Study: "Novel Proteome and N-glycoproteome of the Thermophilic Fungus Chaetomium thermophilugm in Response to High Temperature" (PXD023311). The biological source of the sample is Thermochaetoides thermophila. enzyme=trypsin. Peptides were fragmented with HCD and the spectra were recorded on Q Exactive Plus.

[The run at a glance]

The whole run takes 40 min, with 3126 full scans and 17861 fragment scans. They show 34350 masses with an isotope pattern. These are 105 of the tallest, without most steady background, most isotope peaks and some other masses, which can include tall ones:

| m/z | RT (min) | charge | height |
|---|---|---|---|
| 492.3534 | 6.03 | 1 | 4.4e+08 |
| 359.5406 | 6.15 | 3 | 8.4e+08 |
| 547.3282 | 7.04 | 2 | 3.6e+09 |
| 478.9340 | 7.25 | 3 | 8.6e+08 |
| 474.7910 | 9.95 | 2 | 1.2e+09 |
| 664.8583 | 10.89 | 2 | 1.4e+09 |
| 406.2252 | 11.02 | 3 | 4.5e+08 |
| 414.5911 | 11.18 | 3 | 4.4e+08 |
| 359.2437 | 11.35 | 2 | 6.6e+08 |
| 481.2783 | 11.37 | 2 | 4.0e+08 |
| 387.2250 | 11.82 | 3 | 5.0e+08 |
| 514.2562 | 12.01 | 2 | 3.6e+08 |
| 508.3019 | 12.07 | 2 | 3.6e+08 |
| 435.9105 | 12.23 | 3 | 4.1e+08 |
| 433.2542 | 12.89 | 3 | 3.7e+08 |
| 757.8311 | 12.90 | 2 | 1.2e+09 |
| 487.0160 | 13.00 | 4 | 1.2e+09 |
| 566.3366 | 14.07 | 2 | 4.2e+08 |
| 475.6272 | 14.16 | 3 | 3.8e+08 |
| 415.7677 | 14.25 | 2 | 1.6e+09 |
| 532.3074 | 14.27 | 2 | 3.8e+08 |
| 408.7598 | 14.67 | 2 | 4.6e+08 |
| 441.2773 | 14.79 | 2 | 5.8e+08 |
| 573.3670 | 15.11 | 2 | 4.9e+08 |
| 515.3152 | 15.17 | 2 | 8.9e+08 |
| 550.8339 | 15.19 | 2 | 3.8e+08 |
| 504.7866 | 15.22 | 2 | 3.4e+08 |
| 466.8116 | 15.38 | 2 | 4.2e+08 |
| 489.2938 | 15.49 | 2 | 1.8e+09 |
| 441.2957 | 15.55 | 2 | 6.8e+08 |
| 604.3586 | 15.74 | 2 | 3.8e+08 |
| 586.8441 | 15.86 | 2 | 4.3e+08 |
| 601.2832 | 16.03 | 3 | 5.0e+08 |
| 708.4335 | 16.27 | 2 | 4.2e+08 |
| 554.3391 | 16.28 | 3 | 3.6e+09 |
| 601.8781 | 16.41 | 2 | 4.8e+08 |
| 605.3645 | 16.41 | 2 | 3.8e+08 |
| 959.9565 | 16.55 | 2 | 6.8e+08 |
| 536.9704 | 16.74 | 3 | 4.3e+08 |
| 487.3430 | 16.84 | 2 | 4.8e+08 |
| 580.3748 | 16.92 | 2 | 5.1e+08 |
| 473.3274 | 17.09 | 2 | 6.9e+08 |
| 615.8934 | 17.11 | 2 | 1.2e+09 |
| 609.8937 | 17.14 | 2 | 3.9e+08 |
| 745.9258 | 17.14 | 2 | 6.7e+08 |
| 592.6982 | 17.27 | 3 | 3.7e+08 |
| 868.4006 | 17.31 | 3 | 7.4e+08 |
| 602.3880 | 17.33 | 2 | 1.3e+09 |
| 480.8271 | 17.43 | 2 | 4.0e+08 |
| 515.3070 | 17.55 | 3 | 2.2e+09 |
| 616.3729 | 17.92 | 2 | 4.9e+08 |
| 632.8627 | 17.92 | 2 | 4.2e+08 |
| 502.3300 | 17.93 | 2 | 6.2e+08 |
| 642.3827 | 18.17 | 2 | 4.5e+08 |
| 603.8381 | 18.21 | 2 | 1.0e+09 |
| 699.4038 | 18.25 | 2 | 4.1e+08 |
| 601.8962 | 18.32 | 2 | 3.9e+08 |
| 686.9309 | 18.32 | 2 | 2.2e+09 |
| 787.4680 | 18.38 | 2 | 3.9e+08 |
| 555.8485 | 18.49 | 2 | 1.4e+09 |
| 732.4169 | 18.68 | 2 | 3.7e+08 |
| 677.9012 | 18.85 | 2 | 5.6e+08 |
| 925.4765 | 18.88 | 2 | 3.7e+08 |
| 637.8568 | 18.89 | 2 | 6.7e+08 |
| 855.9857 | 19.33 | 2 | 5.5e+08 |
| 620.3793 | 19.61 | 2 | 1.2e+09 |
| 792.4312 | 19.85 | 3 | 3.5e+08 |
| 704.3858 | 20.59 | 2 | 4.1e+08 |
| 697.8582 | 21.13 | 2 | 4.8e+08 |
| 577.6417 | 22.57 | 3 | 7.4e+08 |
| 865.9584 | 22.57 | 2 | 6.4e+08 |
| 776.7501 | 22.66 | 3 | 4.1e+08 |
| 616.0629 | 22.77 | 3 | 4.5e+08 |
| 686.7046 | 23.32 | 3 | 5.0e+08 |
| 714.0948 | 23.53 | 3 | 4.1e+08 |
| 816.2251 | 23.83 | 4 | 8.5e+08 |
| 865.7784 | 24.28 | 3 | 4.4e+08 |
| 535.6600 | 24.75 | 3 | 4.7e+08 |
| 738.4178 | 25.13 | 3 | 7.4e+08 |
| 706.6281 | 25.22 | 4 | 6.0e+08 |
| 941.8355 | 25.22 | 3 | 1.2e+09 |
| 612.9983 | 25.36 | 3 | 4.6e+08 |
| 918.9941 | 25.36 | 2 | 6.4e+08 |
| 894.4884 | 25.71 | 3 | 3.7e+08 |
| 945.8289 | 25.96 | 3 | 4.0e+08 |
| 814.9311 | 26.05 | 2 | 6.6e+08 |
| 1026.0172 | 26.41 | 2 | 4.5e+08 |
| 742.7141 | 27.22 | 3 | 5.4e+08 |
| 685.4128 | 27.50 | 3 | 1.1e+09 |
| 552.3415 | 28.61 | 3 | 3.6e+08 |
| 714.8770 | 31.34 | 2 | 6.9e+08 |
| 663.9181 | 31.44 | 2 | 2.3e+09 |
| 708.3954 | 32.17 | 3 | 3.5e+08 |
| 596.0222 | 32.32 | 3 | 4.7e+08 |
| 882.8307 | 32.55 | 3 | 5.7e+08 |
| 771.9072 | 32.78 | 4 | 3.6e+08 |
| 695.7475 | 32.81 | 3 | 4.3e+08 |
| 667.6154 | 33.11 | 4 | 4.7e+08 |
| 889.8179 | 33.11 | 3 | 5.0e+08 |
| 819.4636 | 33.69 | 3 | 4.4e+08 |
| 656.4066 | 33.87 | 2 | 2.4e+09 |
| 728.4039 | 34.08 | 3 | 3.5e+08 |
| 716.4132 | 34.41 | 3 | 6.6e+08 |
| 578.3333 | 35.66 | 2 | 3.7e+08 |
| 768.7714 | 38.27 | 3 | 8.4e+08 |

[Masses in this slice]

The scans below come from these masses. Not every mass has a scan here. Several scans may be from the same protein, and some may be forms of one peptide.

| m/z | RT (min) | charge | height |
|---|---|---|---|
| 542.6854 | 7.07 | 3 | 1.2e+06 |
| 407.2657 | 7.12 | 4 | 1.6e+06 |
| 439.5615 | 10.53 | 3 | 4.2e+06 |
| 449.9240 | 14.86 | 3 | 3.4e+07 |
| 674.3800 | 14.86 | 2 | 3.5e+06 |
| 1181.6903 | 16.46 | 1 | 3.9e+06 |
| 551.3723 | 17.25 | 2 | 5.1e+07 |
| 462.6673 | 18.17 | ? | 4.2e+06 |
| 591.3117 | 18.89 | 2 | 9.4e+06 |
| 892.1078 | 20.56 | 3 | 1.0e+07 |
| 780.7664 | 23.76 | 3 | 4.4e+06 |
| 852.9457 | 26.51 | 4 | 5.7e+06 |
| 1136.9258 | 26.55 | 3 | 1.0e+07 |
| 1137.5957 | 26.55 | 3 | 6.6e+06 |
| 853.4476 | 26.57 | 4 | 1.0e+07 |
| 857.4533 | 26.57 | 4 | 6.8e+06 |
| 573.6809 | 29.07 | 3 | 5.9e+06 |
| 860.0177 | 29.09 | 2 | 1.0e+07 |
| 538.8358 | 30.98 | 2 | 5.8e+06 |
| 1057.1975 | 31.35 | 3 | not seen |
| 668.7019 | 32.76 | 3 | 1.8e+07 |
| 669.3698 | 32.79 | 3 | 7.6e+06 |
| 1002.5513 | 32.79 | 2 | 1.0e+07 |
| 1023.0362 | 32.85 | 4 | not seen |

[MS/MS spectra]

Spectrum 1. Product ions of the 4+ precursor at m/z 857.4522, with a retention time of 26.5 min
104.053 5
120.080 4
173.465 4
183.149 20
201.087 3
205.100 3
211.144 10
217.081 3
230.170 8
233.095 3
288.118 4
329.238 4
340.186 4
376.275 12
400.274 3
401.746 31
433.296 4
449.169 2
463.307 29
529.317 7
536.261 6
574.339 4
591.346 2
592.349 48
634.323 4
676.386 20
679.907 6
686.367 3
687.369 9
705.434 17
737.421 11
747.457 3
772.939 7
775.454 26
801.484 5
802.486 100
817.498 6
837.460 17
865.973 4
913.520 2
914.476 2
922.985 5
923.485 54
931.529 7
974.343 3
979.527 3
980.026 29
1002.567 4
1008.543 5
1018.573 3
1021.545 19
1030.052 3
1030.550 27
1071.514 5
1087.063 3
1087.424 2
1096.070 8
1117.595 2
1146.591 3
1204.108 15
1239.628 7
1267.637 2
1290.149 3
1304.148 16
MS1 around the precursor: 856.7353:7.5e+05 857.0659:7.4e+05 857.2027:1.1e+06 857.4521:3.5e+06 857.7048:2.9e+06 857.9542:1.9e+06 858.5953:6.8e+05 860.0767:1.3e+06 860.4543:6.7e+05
Peptide: (tmt)-VAEFVPEK(tmt)DAEGDITM(ox)TDAEPIESK(tmt) selected as M+2 [probable]
Protein: FCP1 homology domain-containing protein (CTHT_0056880, G0SCE0, Chaetomium thermophilum)
Assignments: imm(M) = 104.053; imm(F) = 120.080; int(PI-CO) = 183.149; int(AE) = 201.087; int(PI) = 211.144; int(TD) = 217.081; cleaved tag = 230.170; int(TDA) = 288.118; b1 = 329.238; int(EPI) = 340.186; y1 = 376.275; b2 = 400.274; y5++ = 401.746; y2 = 463.307; b3 = 529.317; y3-H2O = 574.339; y3 = 592.349; b4 = 676.386; b8++ = 679.907; y4 = 705.434; b9++ = 737.421; a5 = 747.457; b10++ = 772.939; b5 = 775.454; y5 = 802.486; b11++ = 837.460; b12++ = 865.973; y6-H2O = 913.520; b13-H2O++ = 914.476; b13++ = 923.485; y6 = 931.529; b14++ = 980.026; y7 = 1002.567; b15-H2O++ = 1021.545; b15++ = 1030.550; y8 = 1117.595; y18-NH3++ = 1204.108

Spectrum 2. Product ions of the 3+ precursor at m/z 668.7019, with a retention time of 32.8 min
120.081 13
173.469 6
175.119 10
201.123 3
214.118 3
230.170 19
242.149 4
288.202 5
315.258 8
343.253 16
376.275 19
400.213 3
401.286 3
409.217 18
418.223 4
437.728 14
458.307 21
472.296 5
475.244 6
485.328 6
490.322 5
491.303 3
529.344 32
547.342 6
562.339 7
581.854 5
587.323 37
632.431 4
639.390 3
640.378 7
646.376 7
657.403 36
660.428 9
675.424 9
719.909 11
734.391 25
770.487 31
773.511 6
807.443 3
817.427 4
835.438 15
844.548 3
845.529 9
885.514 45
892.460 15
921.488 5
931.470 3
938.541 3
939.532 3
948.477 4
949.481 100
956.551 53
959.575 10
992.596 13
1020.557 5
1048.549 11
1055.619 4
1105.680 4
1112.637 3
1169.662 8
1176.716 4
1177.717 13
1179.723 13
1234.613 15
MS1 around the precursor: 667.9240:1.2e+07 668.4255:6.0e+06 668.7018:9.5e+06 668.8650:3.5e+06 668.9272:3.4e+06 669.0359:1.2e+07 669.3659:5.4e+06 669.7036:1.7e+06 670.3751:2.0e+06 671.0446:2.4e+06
Peptide: (tmt)-IEDFTGGVADLQAGLIR [confident]
Protein: tRNA nucleotidyltransferase-like protein (CTHT_0033980, G0S630, Chaetomium thermophilum)
Assignments: imm(F) = 120.081; y1 = 175.119; int(GGV) = 214.118; cleaved tag = 230.170; int(LQ) = 242.149; y2 = 288.202; a1 = 315.258; b1 = 343.253; y3 = 401.286; y4 = 458.307; b2 = 472.296; y5 = 529.344; b3 = 587.323; y6-NH3 = 640.378; y6 = 657.403; b4 = 734.391; y7 = 770.487; a5 = 807.443; b5-H2O = 817.427; b5 = 835.438; y8 = 885.514; b6 = 892.460; a7 = 921.488; b7-H2O = 931.470; y9-H2O = 938.541; y9-NH3 = 939.532; b7 = 949.481; y9 = 956.551; a8 = 1020.557; b8 = 1048.549; y10 = 1055.619; y11 = 1112.637; y12 = 1169.662; b10 = 1234.613

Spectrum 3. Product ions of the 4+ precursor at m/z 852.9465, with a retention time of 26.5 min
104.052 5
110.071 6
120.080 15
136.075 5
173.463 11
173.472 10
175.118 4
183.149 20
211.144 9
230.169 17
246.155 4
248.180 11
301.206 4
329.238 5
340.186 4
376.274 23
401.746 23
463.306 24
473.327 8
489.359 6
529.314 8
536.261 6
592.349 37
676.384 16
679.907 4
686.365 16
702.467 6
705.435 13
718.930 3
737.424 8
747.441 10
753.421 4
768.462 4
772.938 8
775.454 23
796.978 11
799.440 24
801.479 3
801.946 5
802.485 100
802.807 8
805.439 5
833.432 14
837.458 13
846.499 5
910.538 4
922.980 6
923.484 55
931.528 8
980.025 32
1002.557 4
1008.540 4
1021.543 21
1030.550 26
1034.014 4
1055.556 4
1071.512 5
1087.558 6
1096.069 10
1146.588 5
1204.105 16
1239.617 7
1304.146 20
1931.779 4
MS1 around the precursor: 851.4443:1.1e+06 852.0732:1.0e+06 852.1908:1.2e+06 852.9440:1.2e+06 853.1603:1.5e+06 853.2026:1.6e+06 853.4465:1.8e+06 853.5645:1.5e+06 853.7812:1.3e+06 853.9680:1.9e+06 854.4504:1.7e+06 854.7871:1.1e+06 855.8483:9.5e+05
Peptide: (tmt)-VAEFVPEK(tmt)DAEGDITMTDAEPIESK(tmt) [confident]
Protein: FCP1 homology domain-containing protein (CTHT_0056880, G0SCE0, Chaetomium thermophilum)
Assignments: imm(M) = 104.052; imm(F) = 120.080; int(PI-CO) = 183.149; int(PI) = 211.144; cleaved tag = 230.169; b1 = 329.238; int(EPI) = 340.186; y1 = 376.274; y5++ = 401.746; y2 = 463.306; b3 = 529.314; y3 = 592.349; b4 = 676.384; b8++ = 679.907; y4 = 705.435; b9++ = 737.424; b10++ = 772.938; b5 = 775.454; y5 = 802.485; b11++ = 837.458; b13++ = 923.484; y6 = 931.528; b14++ = 980.025; y7 = 1002.557; b15-H2O++ = 1021.543; b15++ = 1030.550; b16-NH3++ = 1087.558; b16++ = 1096.069; b17++ = 1146.588; b18++ = 1204.105; b19++ = 1239.617; b20++ = 1304.146

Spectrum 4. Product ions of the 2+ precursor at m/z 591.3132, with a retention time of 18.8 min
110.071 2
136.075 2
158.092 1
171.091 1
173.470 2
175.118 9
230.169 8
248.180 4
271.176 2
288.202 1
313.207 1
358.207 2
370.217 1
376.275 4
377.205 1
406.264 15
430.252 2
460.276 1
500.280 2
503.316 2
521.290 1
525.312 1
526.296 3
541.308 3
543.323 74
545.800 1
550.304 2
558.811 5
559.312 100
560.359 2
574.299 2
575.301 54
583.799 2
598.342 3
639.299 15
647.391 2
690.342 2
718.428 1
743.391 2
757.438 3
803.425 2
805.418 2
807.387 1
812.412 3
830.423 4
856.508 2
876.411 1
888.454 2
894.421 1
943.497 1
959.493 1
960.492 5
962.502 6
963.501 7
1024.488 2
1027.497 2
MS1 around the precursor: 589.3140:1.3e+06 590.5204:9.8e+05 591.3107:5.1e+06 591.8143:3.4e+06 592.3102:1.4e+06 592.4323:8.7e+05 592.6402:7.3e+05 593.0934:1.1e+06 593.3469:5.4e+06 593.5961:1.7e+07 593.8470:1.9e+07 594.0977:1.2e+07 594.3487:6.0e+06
Peptide: (tmt)-M(ox)FDPASIR [confident]
Protein: Putative 40S ribosomal protein (CTHT_0018890, G0S2Y0, Chaetomium thermophilum)
Assignments: y1-NH3 = 158.092; y1 = 175.118; cleaved tag = 230.169; y2-NH3 = 271.176; y2 = 288.202; y3-NH3 = 358.207; b1 = 377.205; b2-CH4SO = 460.276; y5-H2O = 525.312; y5-NH3 = 526.296; y5 = 543.323; precursor-CH4SO++ = 559.312; b3-CH4SO = 575.301; b3 = 639.299; b5-CH4SO = 743.391; y7 = 805.418; b5 = 807.387; b6-CH4SO = 830.423; b6-H2O = 876.411; b6 = 894.421

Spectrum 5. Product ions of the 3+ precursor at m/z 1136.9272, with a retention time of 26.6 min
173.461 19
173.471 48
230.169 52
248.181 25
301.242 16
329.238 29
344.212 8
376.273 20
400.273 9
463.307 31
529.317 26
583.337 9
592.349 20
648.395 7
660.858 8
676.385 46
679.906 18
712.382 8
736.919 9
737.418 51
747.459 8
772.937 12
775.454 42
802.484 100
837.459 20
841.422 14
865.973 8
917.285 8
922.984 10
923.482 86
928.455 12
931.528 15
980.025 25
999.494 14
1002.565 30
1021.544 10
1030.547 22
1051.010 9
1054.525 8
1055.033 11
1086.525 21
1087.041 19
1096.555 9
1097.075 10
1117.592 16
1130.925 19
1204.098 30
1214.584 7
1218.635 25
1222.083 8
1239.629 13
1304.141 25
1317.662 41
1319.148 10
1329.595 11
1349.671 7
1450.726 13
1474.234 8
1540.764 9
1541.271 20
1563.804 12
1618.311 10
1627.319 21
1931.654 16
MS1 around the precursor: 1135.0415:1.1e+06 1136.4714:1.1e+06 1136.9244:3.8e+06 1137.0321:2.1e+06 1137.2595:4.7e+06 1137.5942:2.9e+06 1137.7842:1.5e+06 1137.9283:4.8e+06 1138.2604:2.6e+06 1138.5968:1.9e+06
The same neutral mass as scan 3, in a different charge state and at about the same time. Shared peaks include scan 3's b19++, b20++, y1, y2, y3, y5, y6 and y7.
Peptide: (tmt)-VAEFVPEK(tmt)DAEGDITMTDAEPIESK(tmt) [confident]
Protein: FCP1 homology domain-containing protein (CTHT_0056880, G0SCE0, Chaetomium thermophilum)
Assignments: cleaved tag = 230.169; a1 = 301.242; b1 = 329.238; y4-H2O++ = 344.212; y1 = 376.273; b2 = 400.273; y2 = 463.307; b3 = 529.317; y3 = 592.349; a4 = 648.395; b4 = 676.385; b8++ = 679.906; b9++ = 737.418; a5 = 747.459; b10++ = 772.937; b5 = 775.454; y5 = 802.484; b11++ = 837.459; b12++ = 865.973; b13++ = 923.482; y6 = 931.528; b14++ = 980.025; y7 = 1002.565; b15-H2O++ = 1021.544; b15++ = 1030.547; y8 = 1117.592; precursor-H2O+++ = 1130.925; b18++ = 1204.098; y9 = 1218.635; b19++ = 1239.629; b20++ = 1304.141; y20++ = 1317.662; y10 = 1349.671; y11 = 1450.726; y24++ = 1540.764; y24++ M+1 = 1541.271; y12 = 1563.804

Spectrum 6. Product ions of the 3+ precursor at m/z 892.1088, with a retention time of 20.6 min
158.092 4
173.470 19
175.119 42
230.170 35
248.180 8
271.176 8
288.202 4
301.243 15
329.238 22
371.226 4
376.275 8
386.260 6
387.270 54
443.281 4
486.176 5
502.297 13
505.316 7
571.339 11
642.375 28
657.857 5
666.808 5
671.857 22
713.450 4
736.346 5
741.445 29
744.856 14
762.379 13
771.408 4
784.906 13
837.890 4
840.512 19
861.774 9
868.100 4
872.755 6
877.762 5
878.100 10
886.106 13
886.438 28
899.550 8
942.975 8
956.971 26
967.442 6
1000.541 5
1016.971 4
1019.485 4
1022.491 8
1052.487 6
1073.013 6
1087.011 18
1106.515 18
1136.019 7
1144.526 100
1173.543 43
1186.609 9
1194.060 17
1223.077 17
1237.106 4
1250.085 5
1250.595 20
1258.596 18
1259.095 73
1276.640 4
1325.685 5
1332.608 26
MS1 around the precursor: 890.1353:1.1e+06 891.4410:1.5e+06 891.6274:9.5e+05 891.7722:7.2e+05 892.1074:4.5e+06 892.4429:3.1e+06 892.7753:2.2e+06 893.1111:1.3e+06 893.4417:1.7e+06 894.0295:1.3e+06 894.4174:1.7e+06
Peptide: (tmt)-VGGQAVVC(cam)GERPESQEMEDVLR [confident]
Protein: tRNA nucleotidyltransferase-like protein (CTHT_0033980, G0S630, Chaetomium thermophilum)
Assignments: y1-NH3 = 158.092; y1 = 175.119; cleaved tag = 230.170; y2-NH3 = 271.176; y2 = 288.202; a1 = 301.243; b1 = 329.238; b2 = 386.260; y3 = 387.270; b3 = 443.281; y4 = 502.297; b4 = 571.339; b5 = 642.375; y11++ = 666.808; b11++ = 671.857; a6 = 713.450; y12-NH3++ = 736.346; b6 = 741.445; y12++ = 744.856; y6 = 762.379; b13++ = 784.906; y14++ = 837.890; b7 = 840.512; precursor-H2O+++ = 886.106; precursor-NH3+++ = 886.438; b16++ = 956.971; y16++ = 967.442; b8 = 1000.541; y17++ = 1016.971; y8 = 1019.485; b17++ = 1022.491; y18++ = 1052.487; b18++ = 1087.011; y9 = 1106.515; b19-NH3++ = 1136.019; b19++ = 1144.526; y21++ = 1173.543; b10 = 1186.609; b20++ = 1194.060; b21++ = 1250.595; b11-NH3 = 1325.685; y11 = 1332.608

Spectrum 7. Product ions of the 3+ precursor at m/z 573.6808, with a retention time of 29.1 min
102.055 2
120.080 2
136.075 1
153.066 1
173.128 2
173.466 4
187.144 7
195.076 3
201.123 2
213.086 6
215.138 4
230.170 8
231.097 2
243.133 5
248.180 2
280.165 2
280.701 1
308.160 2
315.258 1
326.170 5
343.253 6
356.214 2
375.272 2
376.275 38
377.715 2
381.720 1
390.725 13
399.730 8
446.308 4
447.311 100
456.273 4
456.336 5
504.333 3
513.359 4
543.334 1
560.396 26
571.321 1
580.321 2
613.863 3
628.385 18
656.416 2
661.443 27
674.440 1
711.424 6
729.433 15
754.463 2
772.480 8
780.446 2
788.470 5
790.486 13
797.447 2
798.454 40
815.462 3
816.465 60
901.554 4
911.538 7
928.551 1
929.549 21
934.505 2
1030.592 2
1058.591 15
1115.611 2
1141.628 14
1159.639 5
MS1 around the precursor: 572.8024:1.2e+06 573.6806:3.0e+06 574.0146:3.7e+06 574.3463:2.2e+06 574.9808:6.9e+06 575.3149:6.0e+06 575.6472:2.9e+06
Peptide: (tmt)-ILGDTSLETLAK(tmt) [confident]
Protein: Peptidyl-prolyl cis-trans isomerase (CTHT_0005270, G0RY36, Chaetomium thermophilum)
Assignments: imm(E) = 102.055; int(SL-CO) = 173.128; int(TL-CO) = 187.144; int(SL) = 201.123; int(ET-H2O) = 213.086; int(TL) = 215.138; cleaved tag = 230.170; int(ET) = 231.097; int(LE) = 243.133; y3++ = 280.701; a1 = 315.258; b1 = 343.253; y1 = 376.275; y2 = 447.311; b2 = 456.336; b3 = 513.359; y3 = 560.396; b4 = 628.385; y4 = 661.443; b5-H2O = 711.424; b5 = 729.433; y5-H2O = 772.480; a6 = 788.470; y5 = 790.486; b6-H2O = 798.454; b6 = 816.465; a7 = 901.554; b7-H2O = 911.538; b7 = 929.549; a8 = 1030.592; b8 = 1058.591; b9-H2O = 1141.628; b9 = 1159.639

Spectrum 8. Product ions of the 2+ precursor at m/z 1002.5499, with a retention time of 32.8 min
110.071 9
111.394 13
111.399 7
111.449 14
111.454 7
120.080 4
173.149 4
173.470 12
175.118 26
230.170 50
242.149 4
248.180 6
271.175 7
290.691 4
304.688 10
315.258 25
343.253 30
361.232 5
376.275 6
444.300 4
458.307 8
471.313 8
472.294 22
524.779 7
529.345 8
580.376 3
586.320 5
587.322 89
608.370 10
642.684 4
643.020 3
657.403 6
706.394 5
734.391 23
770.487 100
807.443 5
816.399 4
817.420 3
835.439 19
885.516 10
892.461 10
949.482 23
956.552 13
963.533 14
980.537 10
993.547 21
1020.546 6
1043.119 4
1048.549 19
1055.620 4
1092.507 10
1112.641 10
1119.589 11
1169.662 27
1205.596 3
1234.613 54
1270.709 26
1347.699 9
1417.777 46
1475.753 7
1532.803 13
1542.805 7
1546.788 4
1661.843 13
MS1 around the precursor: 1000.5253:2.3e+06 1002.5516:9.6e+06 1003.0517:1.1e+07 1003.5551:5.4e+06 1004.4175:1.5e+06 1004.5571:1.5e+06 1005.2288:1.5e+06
The same neutral mass as scan 2, at another charge and at about the same time. Recurring here: scan 2's y5, y6, y7, y8, y9, y10, y11 and y12.
Peptide: (tmt)-IEDFTGGVADLQAGLIR [confident]
Protein: tRNA nucleotidyltransferase-like protein (CTHT_0033980, G0S630, Chaetomium thermophilum)
Assignments: imm(F) = 120.080; y1 = 175.118; cleaved tag = 230.170; int(LQ) = 242.149; y2-NH3 = 271.175; a1 = 315.258; b1 = 343.253; a2 = 444.300; y4 = 458.307; b2 = 472.294; y5 = 529.345; b3 = 587.322; y6 = 657.403; a4 = 706.394; b4 = 734.391; y7 = 770.487; a5 = 807.443; b5-H2O = 817.420; b5 = 835.439; y8 = 885.516; b6 = 892.461; b7 = 949.482; y9 = 956.552; precursor-H2O++ = 993.547; b8 = 1048.549; y10 = 1055.620; y11 = 1112.641; b9 = 1119.589; y12 = 1169.662; b10 = 1234.613; y13 = 1270.709; b11 = 1347.699; y14 = 1417.777; b12 = 1475.753; y15 = 1532.803; b13 = 1546.788; y16 = 1661.843

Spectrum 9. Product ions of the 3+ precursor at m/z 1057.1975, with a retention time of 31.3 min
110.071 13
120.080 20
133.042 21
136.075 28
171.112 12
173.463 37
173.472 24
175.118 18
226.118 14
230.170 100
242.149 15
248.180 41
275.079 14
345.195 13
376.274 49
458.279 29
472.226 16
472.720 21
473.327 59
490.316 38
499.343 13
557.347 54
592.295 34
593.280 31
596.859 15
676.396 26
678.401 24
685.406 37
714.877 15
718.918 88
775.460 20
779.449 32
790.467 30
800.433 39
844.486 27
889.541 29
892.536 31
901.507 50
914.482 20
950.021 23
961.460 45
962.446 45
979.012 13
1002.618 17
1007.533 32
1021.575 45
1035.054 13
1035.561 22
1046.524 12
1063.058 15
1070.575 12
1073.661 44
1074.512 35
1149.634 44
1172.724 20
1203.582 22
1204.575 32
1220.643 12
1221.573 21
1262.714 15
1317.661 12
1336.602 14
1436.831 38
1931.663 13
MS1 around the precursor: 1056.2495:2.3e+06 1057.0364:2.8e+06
Peptide: (tmt)-LTYATLEQINSMNTTDNEGPAWNK(tmt) [probable]
Protein: Putative 40S ribosomal protein (CTHT_0018890, G0S2Y0, Chaetomium thermophilum)
Assignments: imm(Y) = 136.075; int(GPA) = 226.118; cleaved tag = 230.170; y1 = 376.274; y2 = 490.316; y3 = 676.396; b4 = 678.401; b5 = 779.449; y5 = 844.486; b6 = 892.536; y6 = 901.507; b7 = 1021.575; b8 = 1149.634; b9 = 1262.714

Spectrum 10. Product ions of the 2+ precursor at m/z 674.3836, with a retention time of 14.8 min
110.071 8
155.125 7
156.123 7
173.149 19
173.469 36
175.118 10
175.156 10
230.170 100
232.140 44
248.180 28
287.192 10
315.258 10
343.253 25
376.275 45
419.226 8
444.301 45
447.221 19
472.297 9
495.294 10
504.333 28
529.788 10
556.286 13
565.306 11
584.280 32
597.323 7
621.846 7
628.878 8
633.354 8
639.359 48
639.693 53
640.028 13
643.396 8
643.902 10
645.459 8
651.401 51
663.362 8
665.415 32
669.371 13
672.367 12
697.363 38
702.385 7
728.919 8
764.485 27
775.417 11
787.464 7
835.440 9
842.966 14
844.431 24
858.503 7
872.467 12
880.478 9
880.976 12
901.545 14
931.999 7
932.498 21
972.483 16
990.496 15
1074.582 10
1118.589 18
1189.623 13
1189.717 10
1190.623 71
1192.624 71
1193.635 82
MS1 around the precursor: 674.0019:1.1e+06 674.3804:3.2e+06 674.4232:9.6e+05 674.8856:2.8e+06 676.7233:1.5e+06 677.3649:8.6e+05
Peptide: (tmt)-GC(cam)HLFQK(tmt) [confident]
Protein: Putative 40S ribosomal protein (CTHT_0018890, G0S2Y0, Chaetomium thermophilum)
Assignments: imm(H) = 110.071; cleaved tag = 230.170; b1 = 287.192; y1 = 376.275; a2 = 419.226; b2 = 447.221; y2 = 504.333; a3 = 556.286; b3 = 584.280; y3 = 651.401; a4 = 669.371; b4 = 697.363; y4 = 764.485; b5 = 844.431; y5 = 901.545; b6 = 972.483

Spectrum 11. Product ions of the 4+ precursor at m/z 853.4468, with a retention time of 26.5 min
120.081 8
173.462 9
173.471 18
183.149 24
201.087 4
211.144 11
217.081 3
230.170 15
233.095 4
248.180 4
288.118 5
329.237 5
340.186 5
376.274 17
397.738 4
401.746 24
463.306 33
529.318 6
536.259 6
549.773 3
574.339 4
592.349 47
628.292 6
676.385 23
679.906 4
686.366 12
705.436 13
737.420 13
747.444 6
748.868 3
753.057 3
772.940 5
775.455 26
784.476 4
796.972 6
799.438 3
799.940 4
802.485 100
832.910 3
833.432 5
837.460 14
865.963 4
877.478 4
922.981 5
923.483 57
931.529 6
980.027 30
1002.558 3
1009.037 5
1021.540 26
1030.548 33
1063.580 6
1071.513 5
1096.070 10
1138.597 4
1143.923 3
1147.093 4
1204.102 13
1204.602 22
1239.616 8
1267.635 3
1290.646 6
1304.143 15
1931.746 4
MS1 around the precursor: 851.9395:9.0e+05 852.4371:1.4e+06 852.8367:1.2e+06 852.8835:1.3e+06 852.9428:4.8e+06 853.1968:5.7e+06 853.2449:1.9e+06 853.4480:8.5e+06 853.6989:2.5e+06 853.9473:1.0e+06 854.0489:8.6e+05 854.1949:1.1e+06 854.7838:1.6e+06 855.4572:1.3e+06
Peptide: (tmt)-VAEFVPEK(tmt)DAEGDITMTDAEPIESK(tmt) selected as M+2 [confident]
Protein: FCP1 homology domain-containing protein (CTHT_0056880, G0SCE0, Chaetomium thermophilum)
Assignments: imm(F) = 120.081; int(PI-CO) = 183.149; int(AE) = 201.087; int(PI) = 211.144; int(TD) = 217.081; cleaved tag = 230.170; int(TM) = 233.095; int(TDA) = 288.118; b1 = 329.237; int(EPI) = 340.186; y1 = 376.274; y5++ = 401.746; y2 = 463.306; b3 = 529.318; y3-H2O = 574.339; y3 = 592.349; b4 = 676.385; b8++ = 679.906; y4 = 705.436; b9++ = 737.420; b10++ = 772.940; b5 = 775.455; y5-H2O = 784.476; y5 = 802.485; b11++ = 837.460; b12++ = 865.963; b13++ = 923.483; y6 = 931.529; b14++ = 980.027; y7 = 1002.558; b15-H2O++ = 1021.540; b15++ = 1030.548; b16++ = 1096.070; b18++ = 1204.102; y18++ = 1204.602; b19++ = 1239.616; b20++ = 1304.143

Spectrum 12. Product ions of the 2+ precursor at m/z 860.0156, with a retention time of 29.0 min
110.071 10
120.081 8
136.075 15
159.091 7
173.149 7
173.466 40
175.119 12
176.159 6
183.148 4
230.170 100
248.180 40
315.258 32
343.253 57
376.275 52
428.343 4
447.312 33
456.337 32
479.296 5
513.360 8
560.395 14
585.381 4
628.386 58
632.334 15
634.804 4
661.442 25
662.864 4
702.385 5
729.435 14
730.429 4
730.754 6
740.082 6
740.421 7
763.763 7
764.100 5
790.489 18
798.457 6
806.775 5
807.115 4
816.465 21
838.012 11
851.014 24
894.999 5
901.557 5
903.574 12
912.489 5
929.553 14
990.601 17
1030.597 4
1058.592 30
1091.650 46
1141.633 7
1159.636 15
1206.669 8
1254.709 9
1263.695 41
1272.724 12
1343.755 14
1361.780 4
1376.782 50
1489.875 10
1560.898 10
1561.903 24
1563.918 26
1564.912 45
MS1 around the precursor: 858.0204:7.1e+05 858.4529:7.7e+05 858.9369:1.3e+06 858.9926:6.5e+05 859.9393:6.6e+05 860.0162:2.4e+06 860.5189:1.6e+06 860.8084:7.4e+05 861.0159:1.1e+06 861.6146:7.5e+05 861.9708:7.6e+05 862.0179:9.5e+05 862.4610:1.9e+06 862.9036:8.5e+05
Same neutral mass as scan 7, in a different charge state and at about the same time. Shared peaks include that scan's b7, b8, b9, y1, y2, y3, y4 and y5.
Peptide: (tmt)-ILGDTSLETLAK(tmt) [confident]
Protein: Peptidyl-prolyl cis-trans isomerase (CTHT_0005270, G0RY36, Chaetomium thermophilum)
Assignments: cleaved tag = 230.170; a1 = 315.258; b1 = 343.253; y1 = 376.275; a2 = 428.343; y2 = 447.312; b2 = 456.337; b3 = 513.360; y3 = 560.395; b4 = 628.386; y4 = 661.442; b5 = 729.435; y5 = 790.489; b6-H2O = 798.457; b6 = 816.465; precursor-H2O++ = 851.014; a7 = 901.557; y6 = 903.574; b7 = 929.553; y7 = 990.601; a8 = 1030.597; b8 = 1058.592; y8 = 1091.650; b9-H2O = 1141.633; b9 = 1159.636; y9 = 1206.669; b10-H2O = 1254.709; y10 = 1263.695; b10 = 1272.724; b11 = 1343.755; y11 = 1376.782

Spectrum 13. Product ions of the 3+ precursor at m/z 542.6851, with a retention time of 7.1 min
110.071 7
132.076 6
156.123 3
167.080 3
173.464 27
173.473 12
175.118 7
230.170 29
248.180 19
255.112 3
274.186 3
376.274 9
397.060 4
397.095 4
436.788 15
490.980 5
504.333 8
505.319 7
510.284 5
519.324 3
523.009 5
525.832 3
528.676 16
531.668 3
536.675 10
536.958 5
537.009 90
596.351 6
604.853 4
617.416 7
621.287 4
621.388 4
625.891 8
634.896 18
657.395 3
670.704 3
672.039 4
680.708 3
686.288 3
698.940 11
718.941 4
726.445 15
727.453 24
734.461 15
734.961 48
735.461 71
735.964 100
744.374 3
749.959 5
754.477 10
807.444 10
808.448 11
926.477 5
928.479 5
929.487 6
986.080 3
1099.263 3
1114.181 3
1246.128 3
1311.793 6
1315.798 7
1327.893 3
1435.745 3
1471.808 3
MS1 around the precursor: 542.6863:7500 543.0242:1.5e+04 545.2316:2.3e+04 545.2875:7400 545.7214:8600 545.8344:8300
Peptide: (tmt)-RK(tmt)EHLQK(tmt) [possible]
Protein: Small ribosomal subunit protein uS4m (CTHT_0032490, G0S573, Chaetomium thermophilum), if the peptide is right
Assignments: imm(H) = 110.071; cleaved tag = 230.170; y1 = 376.274; b3++ = 436.788; y2 = 504.333; b4++ = 505.319; precursor-H2O+++ = 536.675; precursor-NH3+++ = 537.009; y3 = 617.416; b6++ = 625.891; y4 = 754.477

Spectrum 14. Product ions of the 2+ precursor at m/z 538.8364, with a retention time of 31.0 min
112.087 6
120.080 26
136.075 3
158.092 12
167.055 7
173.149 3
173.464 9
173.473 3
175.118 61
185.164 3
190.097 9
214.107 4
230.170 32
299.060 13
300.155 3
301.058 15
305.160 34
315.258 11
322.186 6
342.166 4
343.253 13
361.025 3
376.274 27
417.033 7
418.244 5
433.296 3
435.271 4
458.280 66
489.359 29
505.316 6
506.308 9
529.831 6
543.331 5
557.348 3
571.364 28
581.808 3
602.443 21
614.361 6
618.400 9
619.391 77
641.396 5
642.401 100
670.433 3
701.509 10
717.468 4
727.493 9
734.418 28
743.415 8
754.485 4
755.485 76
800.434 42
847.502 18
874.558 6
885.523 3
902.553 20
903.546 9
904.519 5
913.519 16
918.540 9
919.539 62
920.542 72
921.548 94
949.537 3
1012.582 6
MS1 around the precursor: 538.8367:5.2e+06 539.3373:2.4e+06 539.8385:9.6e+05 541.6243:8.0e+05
Peptide: (tmt)-LDIAIFR [confident]
Protein: Small ribosomal subunit protein uS4m (CTHT_0032490, G0S573, Chaetomium thermophilum)
Assignments: imm(R-NH3) = 112.087; imm(F) = 120.080; y1-NH3 = 158.092; y1 = 175.118; cleaved tag = 230.170; int(DIA) = 300.155; y2-NH3 = 305.160; a1 = 315.258; y2 = 322.186; b1 = 343.253; y3-NH3 = 418.244; y3 = 435.271; b2 = 458.280; y4 = 506.308; precursor-H2O++ = 529.831; b3 = 571.364; y5 = 619.391; b4 = 642.401; a5 = 727.493; y6 = 734.418; b5 = 755.485; a6 = 874.558; b6 = 902.553
Probable co-eluting peptide: (tmt)-EIAAEGIVLLK(tmt)/3 at m/z 538.68, with y1 = 376.274; y2 = 489.359; b3 = 543.331; y3 = 602.443; y4 = 701.509; b5 = 743.415; b6 = 800.434; b7 = 913.519; b8 = 1012.582

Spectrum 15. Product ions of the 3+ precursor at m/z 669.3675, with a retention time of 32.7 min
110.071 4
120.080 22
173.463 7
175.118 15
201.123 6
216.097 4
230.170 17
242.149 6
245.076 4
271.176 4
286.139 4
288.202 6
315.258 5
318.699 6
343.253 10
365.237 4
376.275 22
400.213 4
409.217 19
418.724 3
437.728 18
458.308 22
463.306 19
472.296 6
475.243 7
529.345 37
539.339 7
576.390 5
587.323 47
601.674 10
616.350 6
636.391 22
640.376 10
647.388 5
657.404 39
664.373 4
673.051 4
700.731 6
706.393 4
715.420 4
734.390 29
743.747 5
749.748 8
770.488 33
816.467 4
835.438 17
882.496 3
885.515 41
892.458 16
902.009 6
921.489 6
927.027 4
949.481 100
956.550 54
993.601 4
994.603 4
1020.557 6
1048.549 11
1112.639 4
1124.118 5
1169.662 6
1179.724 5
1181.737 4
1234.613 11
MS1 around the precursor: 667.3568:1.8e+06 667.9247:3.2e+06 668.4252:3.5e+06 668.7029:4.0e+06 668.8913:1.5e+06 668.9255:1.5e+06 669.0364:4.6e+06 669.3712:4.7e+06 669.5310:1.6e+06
Peptide: (tmt)-IEDFTGGVADLQAGLIR selected as M+2 [confident]
Protein: tRNA nucleotidyltransferase-like protein (CTHT_0033980, G0S630, Chaetomium thermophilum)
Assignments: imm(F) = 120.080; y1 = 175.118; int(TGG) = 216.097; cleaved tag = 230.170; int(LQ) = 242.149; int(ED) = 245.076; y2-NH3 = 271.176; int(VAD) = 286.139; y2 = 288.202; a1 = 315.258; b1 = 343.253; y4 = 458.308; b2 = 472.296; y5 = 529.345; b3 = 587.323; y6-NH3 = 640.376; y6 = 657.404; a4 = 706.393; b4 = 734.390; y7 = 770.488; b5 = 835.438; y8 = 885.515; b6 = 892.458; a7 = 921.489; b7 = 949.481; y9 = 956.550; a8 = 1020.557; b8 = 1048.549; y11 = 1112.639; y12 = 1169.662; b10 = 1234.613

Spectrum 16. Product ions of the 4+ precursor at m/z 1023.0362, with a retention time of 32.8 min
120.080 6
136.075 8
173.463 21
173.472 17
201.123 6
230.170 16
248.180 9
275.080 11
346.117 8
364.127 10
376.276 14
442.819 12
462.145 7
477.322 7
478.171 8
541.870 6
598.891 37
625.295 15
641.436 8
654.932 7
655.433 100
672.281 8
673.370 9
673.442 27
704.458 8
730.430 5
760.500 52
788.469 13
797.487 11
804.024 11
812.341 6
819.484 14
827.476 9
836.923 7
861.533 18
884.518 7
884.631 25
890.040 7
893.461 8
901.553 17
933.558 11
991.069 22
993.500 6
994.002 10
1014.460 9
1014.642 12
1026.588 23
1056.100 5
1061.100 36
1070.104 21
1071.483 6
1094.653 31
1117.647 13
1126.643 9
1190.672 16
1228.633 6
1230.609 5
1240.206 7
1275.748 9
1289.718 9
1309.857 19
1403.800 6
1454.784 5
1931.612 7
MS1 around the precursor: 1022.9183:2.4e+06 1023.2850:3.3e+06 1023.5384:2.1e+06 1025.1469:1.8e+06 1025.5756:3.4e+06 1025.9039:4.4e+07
Peptide: (tmt)-VLVYDPTMQC(cam)VHIAETTSTTPDTTTPLSPAEVLLR selected as M+3 [possible]
Protein: Serine-threonine rich protein (CTHT_0037230, G0S7W5, Chaetomium thermophilum), if the peptide is right
Assignments: imm(Y) = 136.075; cleaved tag = 230.170; b4 = 704.458; y7 = 797.487; b5 = 819.484; b12++ = 836.923; y8 = 884.518; b13++ = 893.461; b15++ = 993.500; b15++ M+1 = 994.002; y10 = 1094.653; b20-NH3++ = 1230.609

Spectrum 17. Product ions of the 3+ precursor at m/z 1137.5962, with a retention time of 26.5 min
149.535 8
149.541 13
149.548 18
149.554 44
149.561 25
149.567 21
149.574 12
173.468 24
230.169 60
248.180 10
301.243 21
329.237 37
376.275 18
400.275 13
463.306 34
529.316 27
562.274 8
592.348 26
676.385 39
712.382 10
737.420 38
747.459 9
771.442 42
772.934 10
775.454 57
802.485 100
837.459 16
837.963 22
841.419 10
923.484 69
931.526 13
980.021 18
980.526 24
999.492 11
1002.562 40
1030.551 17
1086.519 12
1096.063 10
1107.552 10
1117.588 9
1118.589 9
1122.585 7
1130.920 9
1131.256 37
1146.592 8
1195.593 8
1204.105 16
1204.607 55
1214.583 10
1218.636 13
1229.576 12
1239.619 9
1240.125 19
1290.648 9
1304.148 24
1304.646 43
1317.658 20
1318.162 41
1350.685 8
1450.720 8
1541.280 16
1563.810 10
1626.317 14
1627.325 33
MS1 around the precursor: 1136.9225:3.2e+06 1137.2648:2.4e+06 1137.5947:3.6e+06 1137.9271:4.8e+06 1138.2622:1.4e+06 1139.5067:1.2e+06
Peptide: (tmt)-VAEFVPEK(tmt)DAEGDITMTDAEPIESK(tmt) selected as M+2 [confident]
Protein: FCP1 homology domain-containing protein (CTHT_0056880, G0SCE0, Chaetomium thermophilum)
Assignments: cleaved tag = 230.169; a1 = 301.243; b1 = 329.237; y1 = 376.275; b2 = 400.275; y2 = 463.306; b3 = 529.316; y3 = 592.348; b4 = 676.385; b9++ = 737.420; a5 = 747.459; b10++ = 772.934; b5 = 775.454; y5 = 802.485; b11++ = 837.459; b11++ M+1 = 837.963; b13++ = 923.484; y6 = 931.526; b14++ = 980.021; b14++ M+1 = 980.526; y7 = 1002.562; b15++ = 1030.551; b16++ = 1096.063; y8 = 1117.588; y8 M+1 = 1118.589; precursor-H2O+++ = 1130.920; precursor-NH3+++ = 1131.256; b17++ = 1146.592; b18-NH3++ = 1195.593; b18++ = 1204.105; y18++ = 1204.607; y9 = 1218.636; b19++ = 1239.619; b19++ M+1 = 1240.125; b20++ = 1304.148; b20++ M+1 = 1304.646; y20++ = 1317.658; y20++ M+1 = 1318.162; y11 = 1450.720; y12 = 1563.810

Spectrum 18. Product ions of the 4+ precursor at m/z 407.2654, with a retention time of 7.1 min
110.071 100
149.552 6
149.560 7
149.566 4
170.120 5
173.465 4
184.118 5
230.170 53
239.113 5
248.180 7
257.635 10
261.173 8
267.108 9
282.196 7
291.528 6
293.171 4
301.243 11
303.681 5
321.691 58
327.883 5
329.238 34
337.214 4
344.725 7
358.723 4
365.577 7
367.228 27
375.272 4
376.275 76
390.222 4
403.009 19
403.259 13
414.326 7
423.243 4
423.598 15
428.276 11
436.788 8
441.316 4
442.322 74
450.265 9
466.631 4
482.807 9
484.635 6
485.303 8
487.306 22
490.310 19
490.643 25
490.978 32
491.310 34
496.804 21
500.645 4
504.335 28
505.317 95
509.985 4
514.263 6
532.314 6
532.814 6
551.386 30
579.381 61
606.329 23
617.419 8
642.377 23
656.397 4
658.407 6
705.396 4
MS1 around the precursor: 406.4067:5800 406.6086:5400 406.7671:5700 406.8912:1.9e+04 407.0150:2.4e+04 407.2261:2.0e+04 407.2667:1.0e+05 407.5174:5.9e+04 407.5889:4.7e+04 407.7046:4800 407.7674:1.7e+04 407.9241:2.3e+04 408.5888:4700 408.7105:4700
Peptide: (tmt)-RK(tmt)EHLQK(tmt) [possible]
Protein: Small ribosomal subunit protein uS4m (CTHT_0032490, G0S573, Chaetomium thermophilum), if the peptide is right
Assignments: imm(H) = 110.071; cleaved tag = 230.170; b3+++ = 291.528; b4+++ = 337.214; y1 = 376.275; precursor-NH3++++ = 403.009; precursor-NH3++++ M+1 = 403.259; b3-NH3++ = 428.276; b3++ = 436.788; y2-NH3 = 487.306; b4-NH3++ = 496.804; y2 = 504.335; b4++ = 505.317; y3 = 617.419

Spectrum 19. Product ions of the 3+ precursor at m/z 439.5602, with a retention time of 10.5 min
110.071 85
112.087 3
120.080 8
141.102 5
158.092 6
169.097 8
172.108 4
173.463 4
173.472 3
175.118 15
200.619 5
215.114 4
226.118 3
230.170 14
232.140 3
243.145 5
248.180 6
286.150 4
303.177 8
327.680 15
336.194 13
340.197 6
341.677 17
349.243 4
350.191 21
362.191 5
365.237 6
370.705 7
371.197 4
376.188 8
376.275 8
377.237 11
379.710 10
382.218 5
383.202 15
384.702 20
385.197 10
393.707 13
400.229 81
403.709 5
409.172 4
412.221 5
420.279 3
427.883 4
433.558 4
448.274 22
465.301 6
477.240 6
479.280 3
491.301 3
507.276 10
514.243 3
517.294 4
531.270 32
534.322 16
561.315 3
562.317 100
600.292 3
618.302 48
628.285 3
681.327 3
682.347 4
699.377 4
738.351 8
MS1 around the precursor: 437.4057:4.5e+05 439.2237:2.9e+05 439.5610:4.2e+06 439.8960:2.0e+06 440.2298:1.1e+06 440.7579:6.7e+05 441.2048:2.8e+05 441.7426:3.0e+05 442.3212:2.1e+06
Peptide: (tmt)-FANHSMPAGR [confident]
Protein: Serine-threonine rich protein (CTHT_0037230, G0S7W5, Chaetomium thermophilum)
Assignments: imm(H) = 110.071; imm(R-NH3) = 112.087; imm(F) = 120.080; int(PA-CO) = 141.102; y1-NH3 = 158.092; int(PA) = 169.097; y1 = 175.118; y4++ = 200.619; y2-NH3 = 215.114; int(PAG) = 226.118; cleaved tag = 230.170; y2 = 232.140; y3-NH3 = 286.150; y3 = 303.177; b4-NH3++ = 341.677; a1 = 349.243; b4++ = 350.191; b1 = 377.237; y4-H2O = 382.218; y4-NH3 = 383.202; b5-H2O++ = 384.702; b5-NH3++ = 385.197; b5++ = 393.707; y4 = 400.229; a2 = 420.279; precursor-H2O+++ = 433.558; b2 = 448.274; y5-NH3 = 514.243; y5 = 531.270; a3 = 534.322; b3 = 562.317; y6-H2O = 600.292; y6 = 618.302; b4-NH3 = 682.347; b4 = 699.377

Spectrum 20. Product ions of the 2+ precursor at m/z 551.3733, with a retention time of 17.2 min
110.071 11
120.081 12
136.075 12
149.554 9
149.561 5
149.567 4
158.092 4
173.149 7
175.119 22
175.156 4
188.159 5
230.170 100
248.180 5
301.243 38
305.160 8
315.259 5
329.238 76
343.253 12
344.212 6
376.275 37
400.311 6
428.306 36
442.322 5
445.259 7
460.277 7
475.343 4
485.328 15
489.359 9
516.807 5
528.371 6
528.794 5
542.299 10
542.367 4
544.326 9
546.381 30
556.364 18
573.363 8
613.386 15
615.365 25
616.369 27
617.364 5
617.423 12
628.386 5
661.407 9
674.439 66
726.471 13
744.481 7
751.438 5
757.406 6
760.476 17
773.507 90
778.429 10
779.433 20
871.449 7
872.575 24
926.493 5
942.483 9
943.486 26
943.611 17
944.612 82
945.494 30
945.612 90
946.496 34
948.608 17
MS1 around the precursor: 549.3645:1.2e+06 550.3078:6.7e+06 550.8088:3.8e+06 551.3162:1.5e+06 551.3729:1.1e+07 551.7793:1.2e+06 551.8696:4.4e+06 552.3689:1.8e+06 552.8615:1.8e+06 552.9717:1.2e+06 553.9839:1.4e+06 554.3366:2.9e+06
Peptide: (tmt)-VVGAGLK(tmt) [confident]
Protein: Putative 40S ribosomal protein (CTHT_0018890, G0S2Y0, Chaetomium thermophilum)
Assignments: cleaved tag = 230.170; a1 = 301.243; b1 = 329.238; y1 = 376.275; a2 = 400.311; b2 = 428.306; b3 = 485.328; y2 = 489.359; y3-H2O = 528.371; precursor-H2O++ = 542.367; y3 = 546.381; b4 = 556.364; b5 = 613.386; y4 = 617.423; y5 = 674.439; b6 = 726.471; y6 = 773.507

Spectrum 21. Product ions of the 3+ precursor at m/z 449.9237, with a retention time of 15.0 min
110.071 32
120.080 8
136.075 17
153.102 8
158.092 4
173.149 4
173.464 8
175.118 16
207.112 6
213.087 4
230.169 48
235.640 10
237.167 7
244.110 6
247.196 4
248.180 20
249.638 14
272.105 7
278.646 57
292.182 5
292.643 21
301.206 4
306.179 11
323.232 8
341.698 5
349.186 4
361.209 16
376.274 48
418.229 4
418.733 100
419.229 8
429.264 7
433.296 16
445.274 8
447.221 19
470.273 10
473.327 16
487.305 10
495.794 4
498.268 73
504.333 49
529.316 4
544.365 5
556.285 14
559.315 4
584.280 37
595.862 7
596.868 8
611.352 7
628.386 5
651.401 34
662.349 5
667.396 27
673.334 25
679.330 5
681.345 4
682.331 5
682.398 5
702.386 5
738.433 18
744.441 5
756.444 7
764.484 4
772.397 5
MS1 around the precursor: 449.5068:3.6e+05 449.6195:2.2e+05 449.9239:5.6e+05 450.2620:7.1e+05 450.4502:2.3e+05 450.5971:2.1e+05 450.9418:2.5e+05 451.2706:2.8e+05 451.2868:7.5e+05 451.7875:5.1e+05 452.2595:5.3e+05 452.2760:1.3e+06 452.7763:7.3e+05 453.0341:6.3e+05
The same neutral mass as scan 10, at another charge and at about the same time. The peaks in common include scan 10's b2, b3, y1, y2, y3 and y4.
Peptide: (tmt)-GC(cam)HLFQK(tmt) [probable]
Protein: Putative 40S ribosomal protein (CTHT_0018890, G0S2Y0, Chaetomium thermophilum)
Assignments: imm(H) = 110.071; imm(F) = 120.080; cleaved tag = 230.169; b3++ = 292.643; b4++ = 349.186; y1 = 376.274; a2 = 419.229; b2 = 447.221; y2-NH3 = 487.305; y2 = 504.333; a3 = 556.285; b3 = 584.280; y3 = 651.401; y4 = 764.484

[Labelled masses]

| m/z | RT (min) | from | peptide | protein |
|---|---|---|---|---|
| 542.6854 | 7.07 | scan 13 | (tmt)-RK(tmt)EHLQK(tmt) (uncertain) | Small ribosomal subunit protein uS4m (G0S573), if the peptide is right |
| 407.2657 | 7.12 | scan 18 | (tmt)-RK(tmt)EHLQK(tmt) (uncertain) | Small ribosomal subunit protein uS4m (G0S573), if the peptide is right |
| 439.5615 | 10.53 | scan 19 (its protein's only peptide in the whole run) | (tmt)-FANHSMPAGR | Serine-threonine rich protein (G0S7W5) (rests on one peptide) |
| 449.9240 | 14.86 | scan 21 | (tmt)-GC(cam)HLFQK(tmt) | Putative 40S ribosomal protein (G0S2Y0) |
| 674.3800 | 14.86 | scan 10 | (tmt)-GC(cam)HLFQK(tmt) | Putative 40S ribosomal protein (G0S2Y0) |
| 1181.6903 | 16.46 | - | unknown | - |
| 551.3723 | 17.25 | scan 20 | (tmt)-VVGAGLK(tmt) | Putative 40S ribosomal protein (G0S2Y0) |
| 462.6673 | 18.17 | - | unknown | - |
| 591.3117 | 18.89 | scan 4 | (tmt)-M(ox)FDPASIR | Putative 40S ribosomal protein (G0S2Y0) |
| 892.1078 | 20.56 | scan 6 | (tmt)-VGGQAVVC(cam)GERPESQEMEDVLR | tRNA nucleotidyltransferase-like protein (G0S630) |
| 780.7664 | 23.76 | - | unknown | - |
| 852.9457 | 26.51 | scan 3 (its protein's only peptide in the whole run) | (tmt)-VAEFVPEK(tmt)DAEGDITMTDAEPIESK(tmt) | FCP1 homology domain-containing protein (G0SCE0) (rests on one peptide) |
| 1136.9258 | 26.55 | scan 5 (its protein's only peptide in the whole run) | (tmt)-VAEFVPEK(tmt)DAEGDITMTDAEPIESK(tmt) | FCP1 homology domain-containing protein (G0SCE0) (rests on one peptide) |
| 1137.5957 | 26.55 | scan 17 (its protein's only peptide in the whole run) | (tmt)-VAEFVPEK(tmt)DAEGDITMTDAEPIESK(tmt) selected as M+2 | FCP1 homology domain-containing protein (G0SCE0) (rests on one peptide) |
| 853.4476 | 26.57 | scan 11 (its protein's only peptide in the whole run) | (tmt)-VAEFVPEK(tmt)DAEGDITMTDAEPIESK(tmt) selected as M+2 | FCP1 homology domain-containing protein (G0SCE0) (rests on one peptide) |
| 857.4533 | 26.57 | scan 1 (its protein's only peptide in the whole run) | (tmt)-VAEFVPEK(tmt)DAEGDITM(ox)TDAEPIESK(tmt) selected as M+2 | FCP1 homology domain-containing protein (G0SCE0) (rests on one peptide) |
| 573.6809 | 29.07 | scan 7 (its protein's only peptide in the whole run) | (tmt)-ILGDTSLETLAK(tmt) | Peptidyl-prolyl cis-trans isomerase (G0RY36) (rests on one peptide) |
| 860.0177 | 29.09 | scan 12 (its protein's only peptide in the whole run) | (tmt)-ILGDTSLETLAK(tmt) | Peptidyl-prolyl cis-trans isomerase (G0RY36) (rests on one peptide) |
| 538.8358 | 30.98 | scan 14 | (tmt)-LDIAIFR | Small ribosomal subunit protein uS4m (G0S573) |
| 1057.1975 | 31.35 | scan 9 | (tmt)-LTYATLEQINSMNTTDNEGPAWNK(tmt) | Putative 40S ribosomal protein (G0S2Y0) |
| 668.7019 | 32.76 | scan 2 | (tmt)-IEDFTGGVADLQAGLIR | tRNA nucleotidyltransferase-like protein (G0S630) |
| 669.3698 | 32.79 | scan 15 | (tmt)-IEDFTGGVADLQAGLIR selected as M+2 | tRNA nucleotidyltransferase-like protein (G0S630) |
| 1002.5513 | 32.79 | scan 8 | (tmt)-IEDFTGGVADLQAGLIR | tRNA nucleotidyltransferase-like protein (G0S630) |
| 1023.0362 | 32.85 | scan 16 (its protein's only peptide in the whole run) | (tmt)-VLVYDPTMQC(cam)VHIAETTSTTPDTTTPLSPAEVLLR selected as M+3 (uncertain) | Serine-threonine rich protein (G0S7W5), if the peptide is right (rests on one peptide) |

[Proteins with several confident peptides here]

- Scans 2, 6, 8 and 15: 2 peptides of tRNA nucleotidyltransferase-like protein (CTHT_0033980, G0S630, Chaetomium thermophilum). These scans cover residues 194-210 and 453-474 of its 552 residues.
- Scans 4, 9, 10, 20 and 21: 4 peptides of Putative 40S ribosomal protein (CTHT_0018890, G0S2Y0, Chaetomium thermophilum). These scans cover residues 137-143, 368-391, 914-920 and 1097-1104 of its 1118 residues.